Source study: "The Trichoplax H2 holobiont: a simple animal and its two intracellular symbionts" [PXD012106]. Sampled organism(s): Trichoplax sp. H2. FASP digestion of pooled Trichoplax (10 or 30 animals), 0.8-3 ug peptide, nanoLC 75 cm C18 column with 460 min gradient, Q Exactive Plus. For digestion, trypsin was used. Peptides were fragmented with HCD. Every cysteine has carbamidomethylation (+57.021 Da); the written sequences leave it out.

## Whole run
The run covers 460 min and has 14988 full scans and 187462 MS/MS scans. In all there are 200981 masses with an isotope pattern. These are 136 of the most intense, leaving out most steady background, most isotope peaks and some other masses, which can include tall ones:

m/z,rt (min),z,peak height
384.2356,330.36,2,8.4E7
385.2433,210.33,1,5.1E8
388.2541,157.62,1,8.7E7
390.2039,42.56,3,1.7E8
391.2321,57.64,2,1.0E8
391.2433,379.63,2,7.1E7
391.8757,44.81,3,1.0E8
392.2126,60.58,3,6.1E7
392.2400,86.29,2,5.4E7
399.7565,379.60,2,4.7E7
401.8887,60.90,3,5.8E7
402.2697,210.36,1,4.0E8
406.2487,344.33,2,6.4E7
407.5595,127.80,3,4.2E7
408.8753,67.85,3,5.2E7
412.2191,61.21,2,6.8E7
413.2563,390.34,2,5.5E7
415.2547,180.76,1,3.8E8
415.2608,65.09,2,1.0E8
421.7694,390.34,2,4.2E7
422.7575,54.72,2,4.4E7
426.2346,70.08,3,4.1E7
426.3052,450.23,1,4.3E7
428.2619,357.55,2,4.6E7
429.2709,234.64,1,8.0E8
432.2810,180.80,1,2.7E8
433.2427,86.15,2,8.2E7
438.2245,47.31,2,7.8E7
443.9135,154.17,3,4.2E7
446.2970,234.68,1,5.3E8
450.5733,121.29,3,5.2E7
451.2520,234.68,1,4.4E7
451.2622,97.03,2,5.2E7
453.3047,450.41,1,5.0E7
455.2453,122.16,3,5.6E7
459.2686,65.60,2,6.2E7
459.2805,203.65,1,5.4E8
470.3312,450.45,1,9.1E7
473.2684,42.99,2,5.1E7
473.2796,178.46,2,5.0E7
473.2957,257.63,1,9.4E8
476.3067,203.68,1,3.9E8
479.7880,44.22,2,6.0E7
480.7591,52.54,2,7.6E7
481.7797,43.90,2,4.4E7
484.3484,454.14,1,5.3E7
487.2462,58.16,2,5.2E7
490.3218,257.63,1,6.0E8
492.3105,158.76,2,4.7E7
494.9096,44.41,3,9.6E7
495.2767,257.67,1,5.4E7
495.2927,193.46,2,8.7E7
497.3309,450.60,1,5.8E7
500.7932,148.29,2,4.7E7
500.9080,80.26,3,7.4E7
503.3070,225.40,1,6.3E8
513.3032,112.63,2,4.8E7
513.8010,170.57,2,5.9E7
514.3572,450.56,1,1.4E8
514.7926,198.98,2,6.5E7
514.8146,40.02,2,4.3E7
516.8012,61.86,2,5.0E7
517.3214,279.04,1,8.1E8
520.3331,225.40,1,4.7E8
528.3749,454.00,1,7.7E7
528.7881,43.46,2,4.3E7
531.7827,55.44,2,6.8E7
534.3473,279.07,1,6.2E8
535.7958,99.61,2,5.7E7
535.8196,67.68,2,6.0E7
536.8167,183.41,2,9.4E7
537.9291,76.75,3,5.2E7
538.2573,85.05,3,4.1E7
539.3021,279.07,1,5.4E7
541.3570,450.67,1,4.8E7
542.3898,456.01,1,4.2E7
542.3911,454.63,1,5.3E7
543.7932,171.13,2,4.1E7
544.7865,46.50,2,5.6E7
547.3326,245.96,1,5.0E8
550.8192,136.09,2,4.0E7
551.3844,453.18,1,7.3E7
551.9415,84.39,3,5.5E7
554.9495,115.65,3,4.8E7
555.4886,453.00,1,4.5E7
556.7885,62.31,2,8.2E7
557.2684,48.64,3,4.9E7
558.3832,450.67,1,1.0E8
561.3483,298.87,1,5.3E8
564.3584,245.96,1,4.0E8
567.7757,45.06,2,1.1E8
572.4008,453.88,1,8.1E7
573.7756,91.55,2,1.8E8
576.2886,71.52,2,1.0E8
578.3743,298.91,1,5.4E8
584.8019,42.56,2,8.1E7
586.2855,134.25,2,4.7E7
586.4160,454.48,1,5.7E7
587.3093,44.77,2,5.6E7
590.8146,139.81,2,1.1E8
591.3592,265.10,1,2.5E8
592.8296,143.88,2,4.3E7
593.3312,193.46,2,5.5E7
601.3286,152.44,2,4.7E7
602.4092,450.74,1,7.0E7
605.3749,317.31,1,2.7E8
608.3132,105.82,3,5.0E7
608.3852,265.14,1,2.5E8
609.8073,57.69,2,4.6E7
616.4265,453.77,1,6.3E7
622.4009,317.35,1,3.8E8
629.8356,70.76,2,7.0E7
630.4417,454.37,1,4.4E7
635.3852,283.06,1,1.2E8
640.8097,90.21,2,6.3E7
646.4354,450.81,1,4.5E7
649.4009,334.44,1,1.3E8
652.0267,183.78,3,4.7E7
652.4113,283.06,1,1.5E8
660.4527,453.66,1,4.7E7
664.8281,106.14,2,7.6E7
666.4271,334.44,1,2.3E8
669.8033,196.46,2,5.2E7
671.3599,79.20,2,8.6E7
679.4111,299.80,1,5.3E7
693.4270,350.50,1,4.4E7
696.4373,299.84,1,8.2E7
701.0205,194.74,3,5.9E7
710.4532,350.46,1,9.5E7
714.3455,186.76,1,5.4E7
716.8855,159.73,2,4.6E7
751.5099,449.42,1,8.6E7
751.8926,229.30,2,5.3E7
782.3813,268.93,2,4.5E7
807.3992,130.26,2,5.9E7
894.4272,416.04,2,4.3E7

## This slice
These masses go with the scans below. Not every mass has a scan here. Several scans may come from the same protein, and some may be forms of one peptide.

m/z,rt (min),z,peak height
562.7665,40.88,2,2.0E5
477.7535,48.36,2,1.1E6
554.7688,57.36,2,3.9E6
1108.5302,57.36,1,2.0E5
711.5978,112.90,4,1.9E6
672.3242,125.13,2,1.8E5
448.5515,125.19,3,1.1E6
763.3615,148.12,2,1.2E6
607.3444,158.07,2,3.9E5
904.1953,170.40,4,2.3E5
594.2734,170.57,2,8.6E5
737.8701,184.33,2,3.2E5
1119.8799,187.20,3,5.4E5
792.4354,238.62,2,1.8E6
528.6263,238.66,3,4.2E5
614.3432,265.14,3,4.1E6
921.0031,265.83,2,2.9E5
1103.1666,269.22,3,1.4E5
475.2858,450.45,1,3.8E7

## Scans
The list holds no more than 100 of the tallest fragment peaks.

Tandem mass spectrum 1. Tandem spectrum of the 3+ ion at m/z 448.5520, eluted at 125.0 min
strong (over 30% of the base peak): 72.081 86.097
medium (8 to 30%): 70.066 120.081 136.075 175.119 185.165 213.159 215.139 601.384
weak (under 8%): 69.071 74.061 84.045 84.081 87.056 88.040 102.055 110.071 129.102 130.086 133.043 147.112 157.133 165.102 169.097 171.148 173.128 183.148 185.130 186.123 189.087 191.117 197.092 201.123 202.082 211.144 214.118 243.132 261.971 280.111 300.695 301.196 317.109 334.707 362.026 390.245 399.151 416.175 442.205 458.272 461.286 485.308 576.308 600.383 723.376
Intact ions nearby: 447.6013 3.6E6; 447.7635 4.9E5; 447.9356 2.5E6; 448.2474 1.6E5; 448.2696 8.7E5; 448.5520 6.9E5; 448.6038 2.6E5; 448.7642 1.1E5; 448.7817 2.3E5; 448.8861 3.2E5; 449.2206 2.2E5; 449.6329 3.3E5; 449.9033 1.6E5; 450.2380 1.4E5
Best hit: LEAFCFDGTKR, probability 99%
From: Eukaryotic translation initiation factor 4C (TRIADDRAFT_50975, B3S9T6, Trichoplax adhaerens)
Peak identities: y1 at 175.119, y4 at 461.286, y5 at 576.308, y6 at 723.376, y7²⁺ at 442.205, b2 at 243.132, a2 at 215.139, Imm-T at 74.061, Imm-E-H2O at 84.045, Imm-K-NH3 at 84.081, Imm-L/I at 86.097, Imm-D at 88.040, Imm-E at 102.055, Imm-F at 120.081, Imm-C(cam) at 133.043

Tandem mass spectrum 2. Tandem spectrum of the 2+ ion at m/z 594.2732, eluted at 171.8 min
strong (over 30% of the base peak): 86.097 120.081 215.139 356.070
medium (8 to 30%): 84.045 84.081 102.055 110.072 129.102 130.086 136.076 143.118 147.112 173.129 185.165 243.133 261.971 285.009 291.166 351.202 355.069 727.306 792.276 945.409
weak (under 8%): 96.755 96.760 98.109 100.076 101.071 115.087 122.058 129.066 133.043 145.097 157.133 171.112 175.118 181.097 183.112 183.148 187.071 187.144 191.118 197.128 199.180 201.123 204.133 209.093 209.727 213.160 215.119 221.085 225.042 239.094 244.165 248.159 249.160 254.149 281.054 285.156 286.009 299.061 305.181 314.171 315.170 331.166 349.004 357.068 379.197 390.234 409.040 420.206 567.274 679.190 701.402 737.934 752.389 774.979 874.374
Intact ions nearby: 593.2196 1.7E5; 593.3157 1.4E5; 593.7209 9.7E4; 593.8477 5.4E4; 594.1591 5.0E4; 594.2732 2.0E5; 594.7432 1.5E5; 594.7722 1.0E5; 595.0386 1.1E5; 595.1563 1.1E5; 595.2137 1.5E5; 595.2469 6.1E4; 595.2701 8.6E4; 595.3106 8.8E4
Compared with scan 1, the neutral mass is about 156.10 Da lighter. Shared peaks include scan 1's b2. Shifted by that mass: that scan's y4 to 305.181 (y3 here), y5 to 420.206 (y4 here), y6 to 567.274 (y5 here).
Best hit: LEAFCFDGTK, probability 99%
From: Eukaryotic translation initiation factor 4C (TRIADDRAFT_50975, B3S9T6, Trichoplax adhaerens)
Peak identities: y1 at 147.112, y2 at 248.159, y3 at 305.181, y4 at 420.206, y5 at 567.274, y6 at 727.306, y7 at 874.374, y8 at 945.409, b2 at 243.133, b3 at 314.171, y1-H2O at 129.102, y1-NH3 at 130.086, a2 at 215.139, Imm-E-H2O at 84.045, Imm-K-NH3 at 84.081, Imm-L/I at 86.097, Imm-E at 102.055, Imm-F at 120.081, Imm-C(cam) at 133.043

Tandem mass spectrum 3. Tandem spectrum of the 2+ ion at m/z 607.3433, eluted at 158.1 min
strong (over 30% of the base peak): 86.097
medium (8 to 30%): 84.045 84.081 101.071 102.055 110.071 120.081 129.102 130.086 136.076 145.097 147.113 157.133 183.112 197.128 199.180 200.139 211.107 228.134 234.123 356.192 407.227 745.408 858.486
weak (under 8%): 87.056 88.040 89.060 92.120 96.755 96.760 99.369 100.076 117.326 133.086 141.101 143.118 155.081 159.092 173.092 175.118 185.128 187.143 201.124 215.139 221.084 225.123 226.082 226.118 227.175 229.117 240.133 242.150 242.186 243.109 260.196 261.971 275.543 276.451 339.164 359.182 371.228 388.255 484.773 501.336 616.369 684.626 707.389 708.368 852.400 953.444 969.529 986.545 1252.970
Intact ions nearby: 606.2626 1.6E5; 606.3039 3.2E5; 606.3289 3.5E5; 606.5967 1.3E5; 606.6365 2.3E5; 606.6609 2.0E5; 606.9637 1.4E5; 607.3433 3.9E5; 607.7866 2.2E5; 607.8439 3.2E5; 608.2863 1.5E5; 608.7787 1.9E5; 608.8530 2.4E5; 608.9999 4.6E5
Best hit: LNQIEDIQLK, probability 99%
From: CCAAT-binding factor domain-containing protein (TRIADDRAFT_59225, B3S576, Trichoplax adhaerens)
Peak identities: y1 at 147.113, y2 at 260.196, y3 at 388.255, y4 at 501.336, y5 at 616.369, y6 at 745.408, y7 at 858.486, y8 at 986.545, b2 at 228.134, b3 at 356.192, y1-H2O at 129.102, y1-NH3 at 130.086, y2-H2O at 242.186, y3-NH3 at 371.228, y8-NH3 at 969.529, y8-H2O²⁺ at 484.773, b2-NH3 at 211.107, b3-NH3 at 339.164, a2 at 200.139, internal-DI-CO at 201.124, internal-DI at 229.117, internal-QI at 242.150, internal-NQ at 243.109, Imm-E-H2O at 84.045, Imm-K-NH3 at 84.081, Imm-L/I at 86.097, Imm-N at 87.056, Imm-D at 88.040, Imm-Q at 101.071, Imm-E at 102.055

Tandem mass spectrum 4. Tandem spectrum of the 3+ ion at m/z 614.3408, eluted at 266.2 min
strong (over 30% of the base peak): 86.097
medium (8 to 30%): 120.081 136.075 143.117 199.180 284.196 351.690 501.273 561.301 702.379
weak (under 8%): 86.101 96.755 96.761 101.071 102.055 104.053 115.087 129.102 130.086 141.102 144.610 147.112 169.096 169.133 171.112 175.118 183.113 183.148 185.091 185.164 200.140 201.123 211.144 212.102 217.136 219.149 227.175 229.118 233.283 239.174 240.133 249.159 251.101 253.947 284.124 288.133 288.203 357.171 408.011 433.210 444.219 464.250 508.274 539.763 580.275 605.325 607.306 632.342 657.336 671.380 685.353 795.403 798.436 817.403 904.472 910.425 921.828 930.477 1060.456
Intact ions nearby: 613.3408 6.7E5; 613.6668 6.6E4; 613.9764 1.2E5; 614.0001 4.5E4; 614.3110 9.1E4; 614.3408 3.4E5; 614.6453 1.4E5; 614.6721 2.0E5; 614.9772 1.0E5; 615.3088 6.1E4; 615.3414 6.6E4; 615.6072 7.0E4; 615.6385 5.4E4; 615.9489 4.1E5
Best hit: [Acetyl]-SKVEQALILDPSTELR, probability 99%
From: MSP domain-containing protein (TRIADDRAFT_52486, B3RIQ2, Trichoplax adhaerens)
Peak identities: y1 at 175.118, y2 at 288.203, y5 at 605.325, y6 at 702.379, y6²⁺ at 351.690, y7 at 817.403, y8 at 930.477, b6 at 685.353, b7 at 798.436, y4-NH3 at 501.273, b2-H2O at 240.133, a1 at 102.055, internal-PS at 185.091, internal-LI-CO at 199.180, internal-VE-CO at 201.123, internal-LI at 227.175, internal-VE at 229.118, Imm-L/I at 86.097, Imm-Q at 101.071

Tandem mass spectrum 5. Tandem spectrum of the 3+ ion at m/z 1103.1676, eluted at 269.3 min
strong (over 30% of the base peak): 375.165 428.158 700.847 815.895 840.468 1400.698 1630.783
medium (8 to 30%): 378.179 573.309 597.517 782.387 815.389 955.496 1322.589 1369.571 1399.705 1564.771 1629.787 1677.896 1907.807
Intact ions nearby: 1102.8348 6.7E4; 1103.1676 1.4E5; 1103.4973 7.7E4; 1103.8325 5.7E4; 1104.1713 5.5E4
Best hit: none found

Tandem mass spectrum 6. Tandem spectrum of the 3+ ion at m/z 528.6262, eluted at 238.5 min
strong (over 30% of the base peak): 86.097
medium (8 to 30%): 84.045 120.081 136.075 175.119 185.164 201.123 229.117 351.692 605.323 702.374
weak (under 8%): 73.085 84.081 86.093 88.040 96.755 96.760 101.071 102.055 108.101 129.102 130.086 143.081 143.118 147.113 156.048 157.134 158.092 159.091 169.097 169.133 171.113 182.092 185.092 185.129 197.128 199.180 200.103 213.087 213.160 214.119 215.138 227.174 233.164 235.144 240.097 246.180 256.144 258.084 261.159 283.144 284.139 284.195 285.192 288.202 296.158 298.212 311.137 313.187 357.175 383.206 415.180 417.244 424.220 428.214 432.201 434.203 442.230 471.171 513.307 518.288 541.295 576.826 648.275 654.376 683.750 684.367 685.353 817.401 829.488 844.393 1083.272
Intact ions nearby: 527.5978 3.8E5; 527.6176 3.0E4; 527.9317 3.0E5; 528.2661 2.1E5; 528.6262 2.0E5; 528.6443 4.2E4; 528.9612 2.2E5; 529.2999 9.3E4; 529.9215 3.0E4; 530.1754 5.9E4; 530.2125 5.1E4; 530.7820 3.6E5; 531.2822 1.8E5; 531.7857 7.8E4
Against scan 4, this peptide measures about 257.14 Da lighter. The peaks in common include that scan's y1, y2, y5, y6, y6²⁺ and y7. Moved by the same mass: scan 4's b6 to 428.214 (b4 here), b7 to 541.295 (b5 here).
Best hit: VEQALILDPSTELR, probability 99%
From: MSP domain-containing protein (TRIADDRAFT_52486, B3RIQ2, Trichoplax adhaerens)
Peak identities: y1 at 175.119, y2 at 288.202, y3 at 417.244, y4 at 518.288, y5 at 605.323, y6 at 702.374, y6²⁺ at 351.692, y7 at 817.401, b2 at 229.117, b3 at 357.175, b4 at 428.214, b5 at 541.295, b6 at 654.376, y1-NH3 at 158.092, y6-H2O at 684.367, y6-NH3 at 685.353, a2 at 201.123, internal-AL-CO at 157.134, internal-PS at 185.092, internal-AL at 185.129, internal-LI-CO at 199.180, internal-QA at 200.103, internal-DP at 213.087, internal-LI at 227.174, internal-ALI at 298.212, internal-QAL at 313.187, internal-PSTE at 415.180, internal-EQAL at 442.230, Imm-E-H2O at 84.045, Imm-L/I at 86.097, Imm-D at 88.040, Imm-Q at 101.071, Imm-E at 102.055

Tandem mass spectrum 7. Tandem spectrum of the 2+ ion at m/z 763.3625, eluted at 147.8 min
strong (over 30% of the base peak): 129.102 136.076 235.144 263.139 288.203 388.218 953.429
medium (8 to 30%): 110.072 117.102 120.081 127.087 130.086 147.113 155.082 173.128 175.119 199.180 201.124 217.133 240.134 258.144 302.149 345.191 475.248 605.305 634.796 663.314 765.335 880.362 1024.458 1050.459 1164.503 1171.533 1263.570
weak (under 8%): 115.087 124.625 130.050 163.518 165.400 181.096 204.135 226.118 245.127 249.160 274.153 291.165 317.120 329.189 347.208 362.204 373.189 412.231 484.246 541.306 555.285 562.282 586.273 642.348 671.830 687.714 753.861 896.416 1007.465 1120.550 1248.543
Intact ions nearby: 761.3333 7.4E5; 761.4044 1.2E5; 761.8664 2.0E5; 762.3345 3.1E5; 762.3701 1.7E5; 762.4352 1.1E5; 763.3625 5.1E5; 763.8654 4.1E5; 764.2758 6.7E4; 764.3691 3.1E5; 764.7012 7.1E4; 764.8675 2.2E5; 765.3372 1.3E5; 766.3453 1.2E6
Best hit: SLGPFAGGNYSSPSGK, probability 90%
From: Tetratricopeptide repeat protein 5 OB fold domain-containing protein (TRIADDRAFT_55686, B3RVK6, Trichoplax adhaerens)
Peak identities: y1 at 147.113, y2 at 204.135, y3 at 291.165, y4 at 388.218, y5 at 475.248, y6 at 562.282, y9 at 896.416, y10 at 953.429, y11 at 1024.458, y12 at 1171.533, y12²⁺ at 586.273, y13²⁺ at 634.796, y14²⁺ at 663.314, b2 at 201.124, b3 at 258.144, y1-H2O at 129.102, y1-NH3 at 130.086, b3-H2O at 240.134, b5-H2O at 484.246, b6-H2O at 555.285, a2 at 173.128, internal-GPF at 302.149, internal-GPFA at 373.189, Imm-F at 120.081, Imm-Y at 136.076

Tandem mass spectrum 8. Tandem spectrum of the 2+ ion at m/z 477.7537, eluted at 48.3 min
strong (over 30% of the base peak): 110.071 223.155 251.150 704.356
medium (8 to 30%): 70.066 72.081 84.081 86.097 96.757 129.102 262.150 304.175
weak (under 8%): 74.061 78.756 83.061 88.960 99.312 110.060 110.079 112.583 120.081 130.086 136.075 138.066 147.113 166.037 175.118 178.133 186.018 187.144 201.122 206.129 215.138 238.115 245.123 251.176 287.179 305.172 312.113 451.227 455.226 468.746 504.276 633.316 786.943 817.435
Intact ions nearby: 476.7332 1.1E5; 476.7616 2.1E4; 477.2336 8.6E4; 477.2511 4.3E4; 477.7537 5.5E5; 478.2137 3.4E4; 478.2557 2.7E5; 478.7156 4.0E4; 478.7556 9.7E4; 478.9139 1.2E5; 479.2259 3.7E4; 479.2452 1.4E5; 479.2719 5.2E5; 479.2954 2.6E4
Best hit: HLAEIESR, probability 99%
From: PSI domain-containing protein (TRIADDRAFT_59390, B3S4Y3, Trichoplax adhaerens)
Peak identities: y1 at 175.118, y2 at 262.150, y4 at 504.276, y5 at 633.316, y6 at 704.356, y7 at 817.435, b2 at 251.150, b4 at 451.227, y2-NH3 at 245.123, b3-H2O at 304.175, a2 at 223.155, prec-H2O²⁺ at 468.746, Imm-L/I at 86.097, Imm-H at 110.071

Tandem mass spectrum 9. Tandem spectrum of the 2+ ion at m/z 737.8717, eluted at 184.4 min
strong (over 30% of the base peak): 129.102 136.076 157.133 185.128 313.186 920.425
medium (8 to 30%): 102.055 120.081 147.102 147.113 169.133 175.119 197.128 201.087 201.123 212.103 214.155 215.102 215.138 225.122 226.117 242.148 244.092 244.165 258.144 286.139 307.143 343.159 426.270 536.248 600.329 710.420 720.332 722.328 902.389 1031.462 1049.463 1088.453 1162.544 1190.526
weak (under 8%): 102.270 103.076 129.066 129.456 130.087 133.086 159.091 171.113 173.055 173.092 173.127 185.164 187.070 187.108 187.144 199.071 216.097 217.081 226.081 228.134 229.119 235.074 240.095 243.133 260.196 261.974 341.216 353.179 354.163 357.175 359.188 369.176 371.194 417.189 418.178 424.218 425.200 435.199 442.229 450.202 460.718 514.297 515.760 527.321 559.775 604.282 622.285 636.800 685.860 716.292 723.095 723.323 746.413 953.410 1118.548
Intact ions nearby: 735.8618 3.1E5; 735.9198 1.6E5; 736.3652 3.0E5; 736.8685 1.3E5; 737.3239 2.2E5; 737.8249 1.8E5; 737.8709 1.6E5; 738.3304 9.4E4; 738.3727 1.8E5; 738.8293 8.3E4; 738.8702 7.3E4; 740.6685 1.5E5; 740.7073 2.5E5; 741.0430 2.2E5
Best hit: ALQLEPTWTQCK, probability 99%
From: Tetratricopeptide repeat protein 5 OB fold domain-containing protein (TRIADDRAFT_55686, B3RVK6, Trichoplax adhaerens)
Peak identities: y1 at 147.113, y2 at 307.143, y3 at 435.199, y4 at 536.248, y5 at 722.328, y7 at 920.425, y7²⁺ at 460.718, y8 at 1049.463, y9 at 1162.544, b2 at 185.128, b3 at 313.186, b4 at 426.270, y1-H2O at 129.102, y1-NH3 at 130.087, y3-H2O at 417.189, y3-NH3 at 418.178, y8-H2O at 1031.462, y10-H2O²⁺ at 636.800, a2 at 157.133, internal-QLE-H2O at 353.179, internal-QLE at 371.194, Imm-E at 102.055, Imm-W at 159.091

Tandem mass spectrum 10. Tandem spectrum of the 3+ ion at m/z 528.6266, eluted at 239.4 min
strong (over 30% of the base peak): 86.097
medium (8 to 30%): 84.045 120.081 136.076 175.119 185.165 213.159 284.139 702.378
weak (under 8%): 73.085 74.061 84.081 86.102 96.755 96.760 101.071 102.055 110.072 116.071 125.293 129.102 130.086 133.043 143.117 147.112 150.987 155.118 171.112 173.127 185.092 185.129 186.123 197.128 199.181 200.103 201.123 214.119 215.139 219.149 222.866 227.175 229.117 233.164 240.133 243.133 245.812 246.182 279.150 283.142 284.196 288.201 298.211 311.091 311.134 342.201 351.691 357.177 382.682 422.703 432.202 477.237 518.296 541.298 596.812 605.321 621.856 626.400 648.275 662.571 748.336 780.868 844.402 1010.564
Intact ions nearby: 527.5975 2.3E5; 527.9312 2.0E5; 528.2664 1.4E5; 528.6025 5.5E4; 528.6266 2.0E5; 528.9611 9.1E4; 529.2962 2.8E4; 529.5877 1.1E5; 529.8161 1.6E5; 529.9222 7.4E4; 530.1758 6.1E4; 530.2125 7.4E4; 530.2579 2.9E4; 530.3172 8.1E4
Same precursor as scan 6. Recurring here: that scan's b3, b5, y1, y2, y4, y5, y6 and y6²⁺.
Best hit: VEQALILDPSTELR, probability 99%
From: MSP domain-containing protein (TRIADDRAFT_52486, B3RIQ2, Trichoplax adhaerens)
Peak identities: y1 at 175.119, y2 at 288.201, y4 at 518.296, y5 at 605.321, y6 at 702.378, y6²⁺ at 351.691, b2 at 229.117, b3 at 357.177, b5 at 541.298, a2 at 201.123, internal-PS at 185.092, internal-AL at 185.129, internal-LI-CO at 199.181, internal-QA at 200.103, internal-EL-CO at 215.139, internal-LI at 227.175, internal-EL at 243.133, internal-ALI at 298.211, internal-ILD at 342.201, Imm-T at 74.061, Imm-E-H2O at 84.045, Imm-L/I at 86.097, Imm-Q at 101.071, Imm-E at 102.055

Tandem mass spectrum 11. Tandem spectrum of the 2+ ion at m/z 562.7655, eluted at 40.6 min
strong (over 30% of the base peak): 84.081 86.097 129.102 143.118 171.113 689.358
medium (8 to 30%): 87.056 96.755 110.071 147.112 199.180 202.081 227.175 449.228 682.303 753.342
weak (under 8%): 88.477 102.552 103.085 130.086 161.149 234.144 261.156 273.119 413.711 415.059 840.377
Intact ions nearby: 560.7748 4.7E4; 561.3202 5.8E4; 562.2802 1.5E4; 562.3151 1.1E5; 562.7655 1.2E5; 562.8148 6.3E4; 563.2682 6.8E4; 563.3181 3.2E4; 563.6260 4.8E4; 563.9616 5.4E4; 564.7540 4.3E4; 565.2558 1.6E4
Best hit: AVNSASVM[Oxidation]DSK, probability 99%
From: MSP domain-containing protein (TRIADDRAFT_52486, B3RIQ2, Trichoplax adhaerens)
Peak identities: y1 at 147.112, y2 at 234.144, y6 at 682.303, y7 at 753.342, y8 at 840.377, b2 at 171.113, y1-H2O at 129.102, y1-NH3 at 130.086, a2 at 143.118, internal-NS at 202.081, internal-NSA at 273.119, Imm-K-NH3 at 84.081, Imm-N at 87.056

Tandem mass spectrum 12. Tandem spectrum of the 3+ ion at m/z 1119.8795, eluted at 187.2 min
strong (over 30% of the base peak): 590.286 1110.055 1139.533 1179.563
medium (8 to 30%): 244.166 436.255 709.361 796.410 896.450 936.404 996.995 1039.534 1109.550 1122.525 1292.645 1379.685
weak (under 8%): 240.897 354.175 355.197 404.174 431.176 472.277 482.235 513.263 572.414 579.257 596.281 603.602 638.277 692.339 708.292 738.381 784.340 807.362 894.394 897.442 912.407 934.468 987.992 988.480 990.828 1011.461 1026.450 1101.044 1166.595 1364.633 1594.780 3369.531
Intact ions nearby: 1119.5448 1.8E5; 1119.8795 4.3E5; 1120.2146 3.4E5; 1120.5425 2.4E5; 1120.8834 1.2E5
Best hit: VEDSPQQQNIPQPISTNTSIPADSAHEVEPK with an M+1 precursor, probability 98%
From: MSP domain-containing protein (TRIADDRAFT_52486, B3RIQ2, Trichoplax adhaerens)
Peak identities: y2 at 244.166, y4 at 472.277, y6 at 738.381, y8 at 896.450, y9 at 1011.461, y11 at 1179.563, y11²⁺ at 590.286, y12 at 1292.645, y13 at 1379.685, y15 at 1594.780, y19²⁺ at 996.995, y21²⁺ at 1109.550, b4 at 431.176, b7 at 784.340, b8 at 912.407, b9 at 1026.450, b10 at 1139.533, b12 at 1364.633, y3-H2O at 355.197, y19-H2O²⁺ at 987.992, y19-NH3²⁺ at 988.480, y21-NH3²⁺ at 1101.044, b6-H2O at 638.277, b8-H2O at 894.394, b10-NH3 at 1122.525, internal-PQQ at 354.175, internal-IPQP at 436.255, internal-PQQQ at 482.235, internal-PISTN at 513.263, internal-PQQQN at 596.281, internal-PQQQNI at 709.361, y21²⁺ isotope at 1110.055

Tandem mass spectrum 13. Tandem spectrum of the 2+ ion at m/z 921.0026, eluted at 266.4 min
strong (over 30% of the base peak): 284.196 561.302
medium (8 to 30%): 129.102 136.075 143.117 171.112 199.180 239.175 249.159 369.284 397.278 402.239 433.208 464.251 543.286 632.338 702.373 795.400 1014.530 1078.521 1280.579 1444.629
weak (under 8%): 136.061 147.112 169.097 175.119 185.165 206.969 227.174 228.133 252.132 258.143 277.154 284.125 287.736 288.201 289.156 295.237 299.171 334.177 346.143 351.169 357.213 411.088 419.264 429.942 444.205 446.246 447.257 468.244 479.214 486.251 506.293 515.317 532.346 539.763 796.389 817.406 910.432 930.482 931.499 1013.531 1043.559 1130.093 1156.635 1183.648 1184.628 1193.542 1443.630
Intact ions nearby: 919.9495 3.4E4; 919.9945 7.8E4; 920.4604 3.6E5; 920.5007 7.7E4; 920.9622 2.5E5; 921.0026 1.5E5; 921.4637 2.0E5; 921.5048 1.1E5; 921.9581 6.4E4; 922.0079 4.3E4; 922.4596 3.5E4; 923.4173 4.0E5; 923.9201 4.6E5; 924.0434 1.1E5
Same neutral mass as scan 4, in a different charge state and at about the same time. The peaks in common include scan 4's y1, y2, y6, y7 and y8.
Best hit: [Acetyl]-SKVEQALILDPSTELR, probability 90%
From: MSP domain-containing protein (TRIADDRAFT_52486, B3RIQ2, Trichoplax adhaerens)
Peak identities: y1 at 175.119, y2 at 288.201, y6 at 702.373, y7 at 817.406, y8 at 930.482, y9 at 1043.559, y10 at 1156.635, b2 at 258.143, b3 at 357.213, b4 at 486.251, b4-H2O at 468.244, b8-H2O²⁺ at 447.257, b10-H2O²⁺ at 561.302
Another precursor seems to contribute: GLILYSDPADYAPPGYK/2 at m/z 920.46, with y1 at 147.112, b2 at 171.112, b3 at 284.196, b4 at 397.278, y6 at 632.338, y7 at 795.400, y11 at 1193.542, y13 at 1443.630

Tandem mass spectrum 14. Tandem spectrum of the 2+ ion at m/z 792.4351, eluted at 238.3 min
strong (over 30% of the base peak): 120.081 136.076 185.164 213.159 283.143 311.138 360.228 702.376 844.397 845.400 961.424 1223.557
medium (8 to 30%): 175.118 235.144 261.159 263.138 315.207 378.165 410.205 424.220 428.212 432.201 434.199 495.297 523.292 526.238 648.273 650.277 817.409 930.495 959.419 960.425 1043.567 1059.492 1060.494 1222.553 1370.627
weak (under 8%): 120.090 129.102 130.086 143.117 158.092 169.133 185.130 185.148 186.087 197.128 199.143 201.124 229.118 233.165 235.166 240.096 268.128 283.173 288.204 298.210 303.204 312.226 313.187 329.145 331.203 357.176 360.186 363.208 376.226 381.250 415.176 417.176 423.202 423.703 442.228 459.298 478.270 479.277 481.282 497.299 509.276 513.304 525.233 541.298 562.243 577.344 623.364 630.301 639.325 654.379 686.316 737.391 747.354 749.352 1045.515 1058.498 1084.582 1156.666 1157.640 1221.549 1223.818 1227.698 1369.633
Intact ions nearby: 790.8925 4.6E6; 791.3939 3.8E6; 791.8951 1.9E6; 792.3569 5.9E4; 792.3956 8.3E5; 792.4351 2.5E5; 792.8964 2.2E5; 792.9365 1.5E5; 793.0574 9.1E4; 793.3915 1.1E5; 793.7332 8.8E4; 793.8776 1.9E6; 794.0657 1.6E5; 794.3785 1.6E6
The same neutral mass as scan 6, at another charge and at about the same time. Shared peaks include scan 6's b3, b4, b5, b6, y1, y2, y6 and y7.
Best hit: VEQALILDPSTELR, probability 90%
From: MSP domain-containing protein (TRIADDRAFT_52486, B3RIQ2, Trichoplax adhaerens)
Peak identities: y1 at 175.118, y2 at 288.204, y6 at 702.376, y7 at 817.409, y8 at 930.495, y9 at 1043.567, y10 at 1156.666, y11 at 1227.698, b2 at 229.118, b3 at 357.176, b4 at 428.212, b5 at 541.298, b6 at 654.379, y1-NH3 at 158.092, b4-H2O at 410.205, b5-H2O at 523.292, a2 at 201.124, a5 at 513.304
Another precursor seems to contribute: VLFYVDPVSEPCR/2 at m/z 790.89, with b2 at 213.159, b3 at 360.228, y3 at 432.201, y5 at 648.273, b6 at 737.391, y7 at 844.397, y8 at 959.419, y9 at 1058.498, y10 at 1221.549

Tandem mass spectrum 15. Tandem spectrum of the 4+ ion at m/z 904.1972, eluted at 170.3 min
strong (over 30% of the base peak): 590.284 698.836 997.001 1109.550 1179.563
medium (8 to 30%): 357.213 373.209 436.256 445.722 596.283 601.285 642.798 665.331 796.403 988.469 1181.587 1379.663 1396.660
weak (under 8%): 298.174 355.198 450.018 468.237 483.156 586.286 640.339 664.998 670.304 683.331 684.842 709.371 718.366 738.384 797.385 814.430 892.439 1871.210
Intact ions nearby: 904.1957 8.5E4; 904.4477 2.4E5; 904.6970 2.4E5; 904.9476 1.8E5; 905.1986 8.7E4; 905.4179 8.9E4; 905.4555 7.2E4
Best hit: EKVEDSPQQQNIPQPISTNTSIPADSAHEVEPK, probability 90%
From: MSP domain-containing protein (TRIADDRAFT_52486, B3RIQ2, Trichoplax adhaerens)
Peak identities: y3 at 373.209, y6 at 738.384, y11 at 1179.563, y11²⁺ at 590.284, y13 at 1379.663, y19²⁺ at 997.001, y19³⁺ at 664.998, y21²⁺ at 1109.550, b3 at 357.213, b5 at 601.285, b12 at 1396.660, b12²⁺ at 698.836, y3-H2O at 355.198, y19-NH3²⁺ at 988.469, b4-H2O at 468.237, b6-H2O at 670.304, internal-PIS at 298.174, internal-IPQP at 436.256, y19³⁺ isotope at 665.331

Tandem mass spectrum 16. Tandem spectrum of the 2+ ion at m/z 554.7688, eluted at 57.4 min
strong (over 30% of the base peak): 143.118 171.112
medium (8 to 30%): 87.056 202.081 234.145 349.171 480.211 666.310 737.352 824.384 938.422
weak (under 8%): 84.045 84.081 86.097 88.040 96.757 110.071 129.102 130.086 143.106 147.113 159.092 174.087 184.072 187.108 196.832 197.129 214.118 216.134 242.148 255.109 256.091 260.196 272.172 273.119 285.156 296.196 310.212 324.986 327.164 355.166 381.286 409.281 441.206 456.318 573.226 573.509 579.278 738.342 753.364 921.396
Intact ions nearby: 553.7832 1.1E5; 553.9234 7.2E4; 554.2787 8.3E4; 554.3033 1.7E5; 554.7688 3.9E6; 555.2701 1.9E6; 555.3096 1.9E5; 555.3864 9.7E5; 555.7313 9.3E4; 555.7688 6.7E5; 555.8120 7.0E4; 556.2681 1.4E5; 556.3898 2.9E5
Relative to scan 11, the neutral mass is about 15.99 Da lighter. Shared peaks include scan 11's b2, y1 and y2. Shifted by that mass: scan 11's y6 to 666.310, y7 to 737.352, y8 to 824.384.
Best hit: AVNSASVMDSK, probability 99%
From: MSP domain-containing protein (TRIADDRAFT_52486, B3RIQ2, Trichoplax adhaerens)
Peak identities: y1 at 147.113, y2 at 234.145, y3 at 349.171, y4 at 480.211, y5 at 579.278, y6 at 666.310, y7 at 737.352, y8 at 824.384, y9 at 938.422, b2 at 171.112, b3 at 285.156, y1-H2O at 129.102, y1-NH3 at 130.086, y2-H2O at 216.134, y9-NH3 at 921.396, a2 at 143.118, internal-NS-CO at 174.087, internal-NS-H2O at 184.072, internal-SV at 187.108, internal-NS at 202.081, internal-VN at 214.118, internal-NSA-H2O at 255.109, internal-NSA at 273.119, Imm-K-NH3 at 84.081, Imm-N at 87.056, Imm-D at 88.040

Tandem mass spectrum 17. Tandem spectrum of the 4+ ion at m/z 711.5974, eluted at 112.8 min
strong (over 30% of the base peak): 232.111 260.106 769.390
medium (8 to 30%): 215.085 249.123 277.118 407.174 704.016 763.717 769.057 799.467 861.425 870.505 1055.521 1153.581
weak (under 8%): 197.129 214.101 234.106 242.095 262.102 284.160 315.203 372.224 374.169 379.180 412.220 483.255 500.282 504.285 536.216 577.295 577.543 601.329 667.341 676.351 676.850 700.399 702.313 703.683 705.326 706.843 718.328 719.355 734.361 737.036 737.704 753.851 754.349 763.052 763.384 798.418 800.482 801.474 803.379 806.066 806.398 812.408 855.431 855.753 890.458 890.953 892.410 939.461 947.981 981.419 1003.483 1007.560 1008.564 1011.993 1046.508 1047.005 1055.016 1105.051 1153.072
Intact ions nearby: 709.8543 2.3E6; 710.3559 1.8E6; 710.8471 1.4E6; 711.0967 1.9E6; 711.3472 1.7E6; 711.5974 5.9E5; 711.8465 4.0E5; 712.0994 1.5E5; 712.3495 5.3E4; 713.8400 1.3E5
Best hit: CVFEPVSQNANKDEN[Deamidated]THAVVTQGPAK with an M+2 precursor, probability 45% / CVFEPVSQNAN[Deamidated]KDENTHAVVTQGPAK with an M+2 precursor, probability 20% / CVFEPVSQN[Deamidated]ANKDENTHAVVTQGPAK with an M+2 precursor, probability 10% / CVFEPVSQNANKDENTHAVVTQGPAK with an M+3 precursor, probability 10%
From: MSP domain-containing protein (TRIADDRAFT_52486, B3RIQ2, Trichoplax adhaerens)
Peak identities for the leading candidate: y3 at 315.203, y4 at 372.224, y5 at 500.282, y6 at 601.329, y7 at 700.399, y8 at 799.467, y9 at 870.505, y10 at 1007.560, y10²⁺ at 504.285, y13²⁺ at 676.850, y14²⁺ at 734.361, y15²⁺ at 798.418, y16²⁺ at 855.431, y17²⁺ at 890.953, y18²⁺ at 947.981, y19²⁺ at 1011.993, y20²⁺ at 1055.521, y20³⁺ at 704.016, y21²⁺ at 1105.051, y21³⁺ at 737.036, y22²⁺ at 1153.581, y22³⁺ at 769.390, y23³⁺ at 812.408, y24³⁺ at 861.425, b2 at 260.106, b3 at 407.174, b4 at 536.216, y5-NH3 at 483.255, y18-NH3²⁺ at 939.461, y19-NH3²⁺ at 1003.483, y20-H2O²⁺ at 1046.508, y20-NH3²⁺ at 1047.005, b2-H2O at 242.095, a2 at 232.111, a3 at 379.180, prec-NH3⁴⁺ at 706.843, internal-PV at 197.129, internal-FE-CO at 249.123, internal-FE at 277.118, internal-PVS at 284.160, internal-PVSQ at 412.220, y10 isotope at 1008.564

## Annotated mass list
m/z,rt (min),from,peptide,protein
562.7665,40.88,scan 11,AVNSASVM[Oxidation]DSK,MSP domain-containing protein (B3RIQ2)
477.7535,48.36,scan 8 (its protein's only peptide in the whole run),HLAEIESR,PSI domain-containing protein (B3S4Y3) (rests on one peptide)
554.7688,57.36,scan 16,AVNSASVMDSK,MSP domain-containing protein (B3RIQ2)
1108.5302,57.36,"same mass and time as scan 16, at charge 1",AVNSASVMDSK,MSP domain-containing protein (B3RIQ2)
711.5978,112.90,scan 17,CVFEPVSQNANKDEN[Deamidated]THAVVTQGPAK with an M+2 precursor (uncertain),MSP domain-containing protein (B3RIQ2)
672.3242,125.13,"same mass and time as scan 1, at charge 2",LEAFCFDGTKR,Eukaryotic translation initiation factor 4C (B3S9T6)
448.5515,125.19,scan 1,LEAFCFDGTKR,Eukaryotic translation initiation factor 4C (B3S9T6)
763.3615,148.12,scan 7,SLGPFAGGNYSSPSGK,Tetratricopeptide repeat protein 5 OB fold domain-containing protein (B3RVK6)
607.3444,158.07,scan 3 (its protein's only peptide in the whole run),LNQIEDIQLK,CCAAT-binding factor domain-containing protein (B3S576) (rests on one peptide)
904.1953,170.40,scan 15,EKVEDSPQQQNIPQPISTNTSIPADSAHEVEPK,MSP domain-containing protein (B3RIQ2)
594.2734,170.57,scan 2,LEAFCFDGTK,Eukaryotic translation initiation factor 4C (B3S9T6)
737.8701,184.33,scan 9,ALQLEPTWTQCK,Tetratricopeptide repeat protein 5 OB fold domain-containing protein (B3RVK6)
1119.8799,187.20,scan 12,VEDSPQQQNIPQPISTNTSIPADSAHEVEPK with an M+1 precursor,MSP domain-containing protein (B3RIQ2)
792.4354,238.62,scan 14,VEQALILDPSTELR,MSP domain-containing protein (B3RIQ2)
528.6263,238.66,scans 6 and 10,VEQALILDPSTELR,MSP domain-containing protein (B3RIQ2)
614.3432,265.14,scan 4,[Acetyl]-SKVEQALILDPSTELR,MSP domain-containing protein (B3RIQ2)
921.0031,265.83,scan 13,[Acetyl]-SKVEQALILDPSTELR,MSP domain-containing protein (B3RIQ2)
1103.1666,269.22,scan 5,unknown,-
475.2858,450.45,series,"probably a PEG-type polymer or detergent, one of a series 44.026 Da apart in neutral mass",-

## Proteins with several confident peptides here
- Scans 1 and 2: 2 peptides of Eukaryotic translation initiation factor 4C (TRIADDRAFT_50975, B3S9T6, Trichoplax adhaerens). These scans cover residues 47-57 of its 151 residues.
- Scans 4, 6, 10, 11, 12, 13, 14, 15, 16 and 17: 6 peptides of MSP domain-containing protein (TRIADDRAFT_52486, B3RIQ2, Trichoplax adhaerens). These scans cover residues 2-17, 108-118 and 121-179 of its 200 residues.
- Scans 7 and 9: 2 peptides of Tetratricopeptide repeat protein 5 OB fold domain-containing protein (TRIADDRAFT_55686, B3RVK6, Trichoplax adhaerens). These scans cover residues 255-266 and 305-320 of its 445 residues.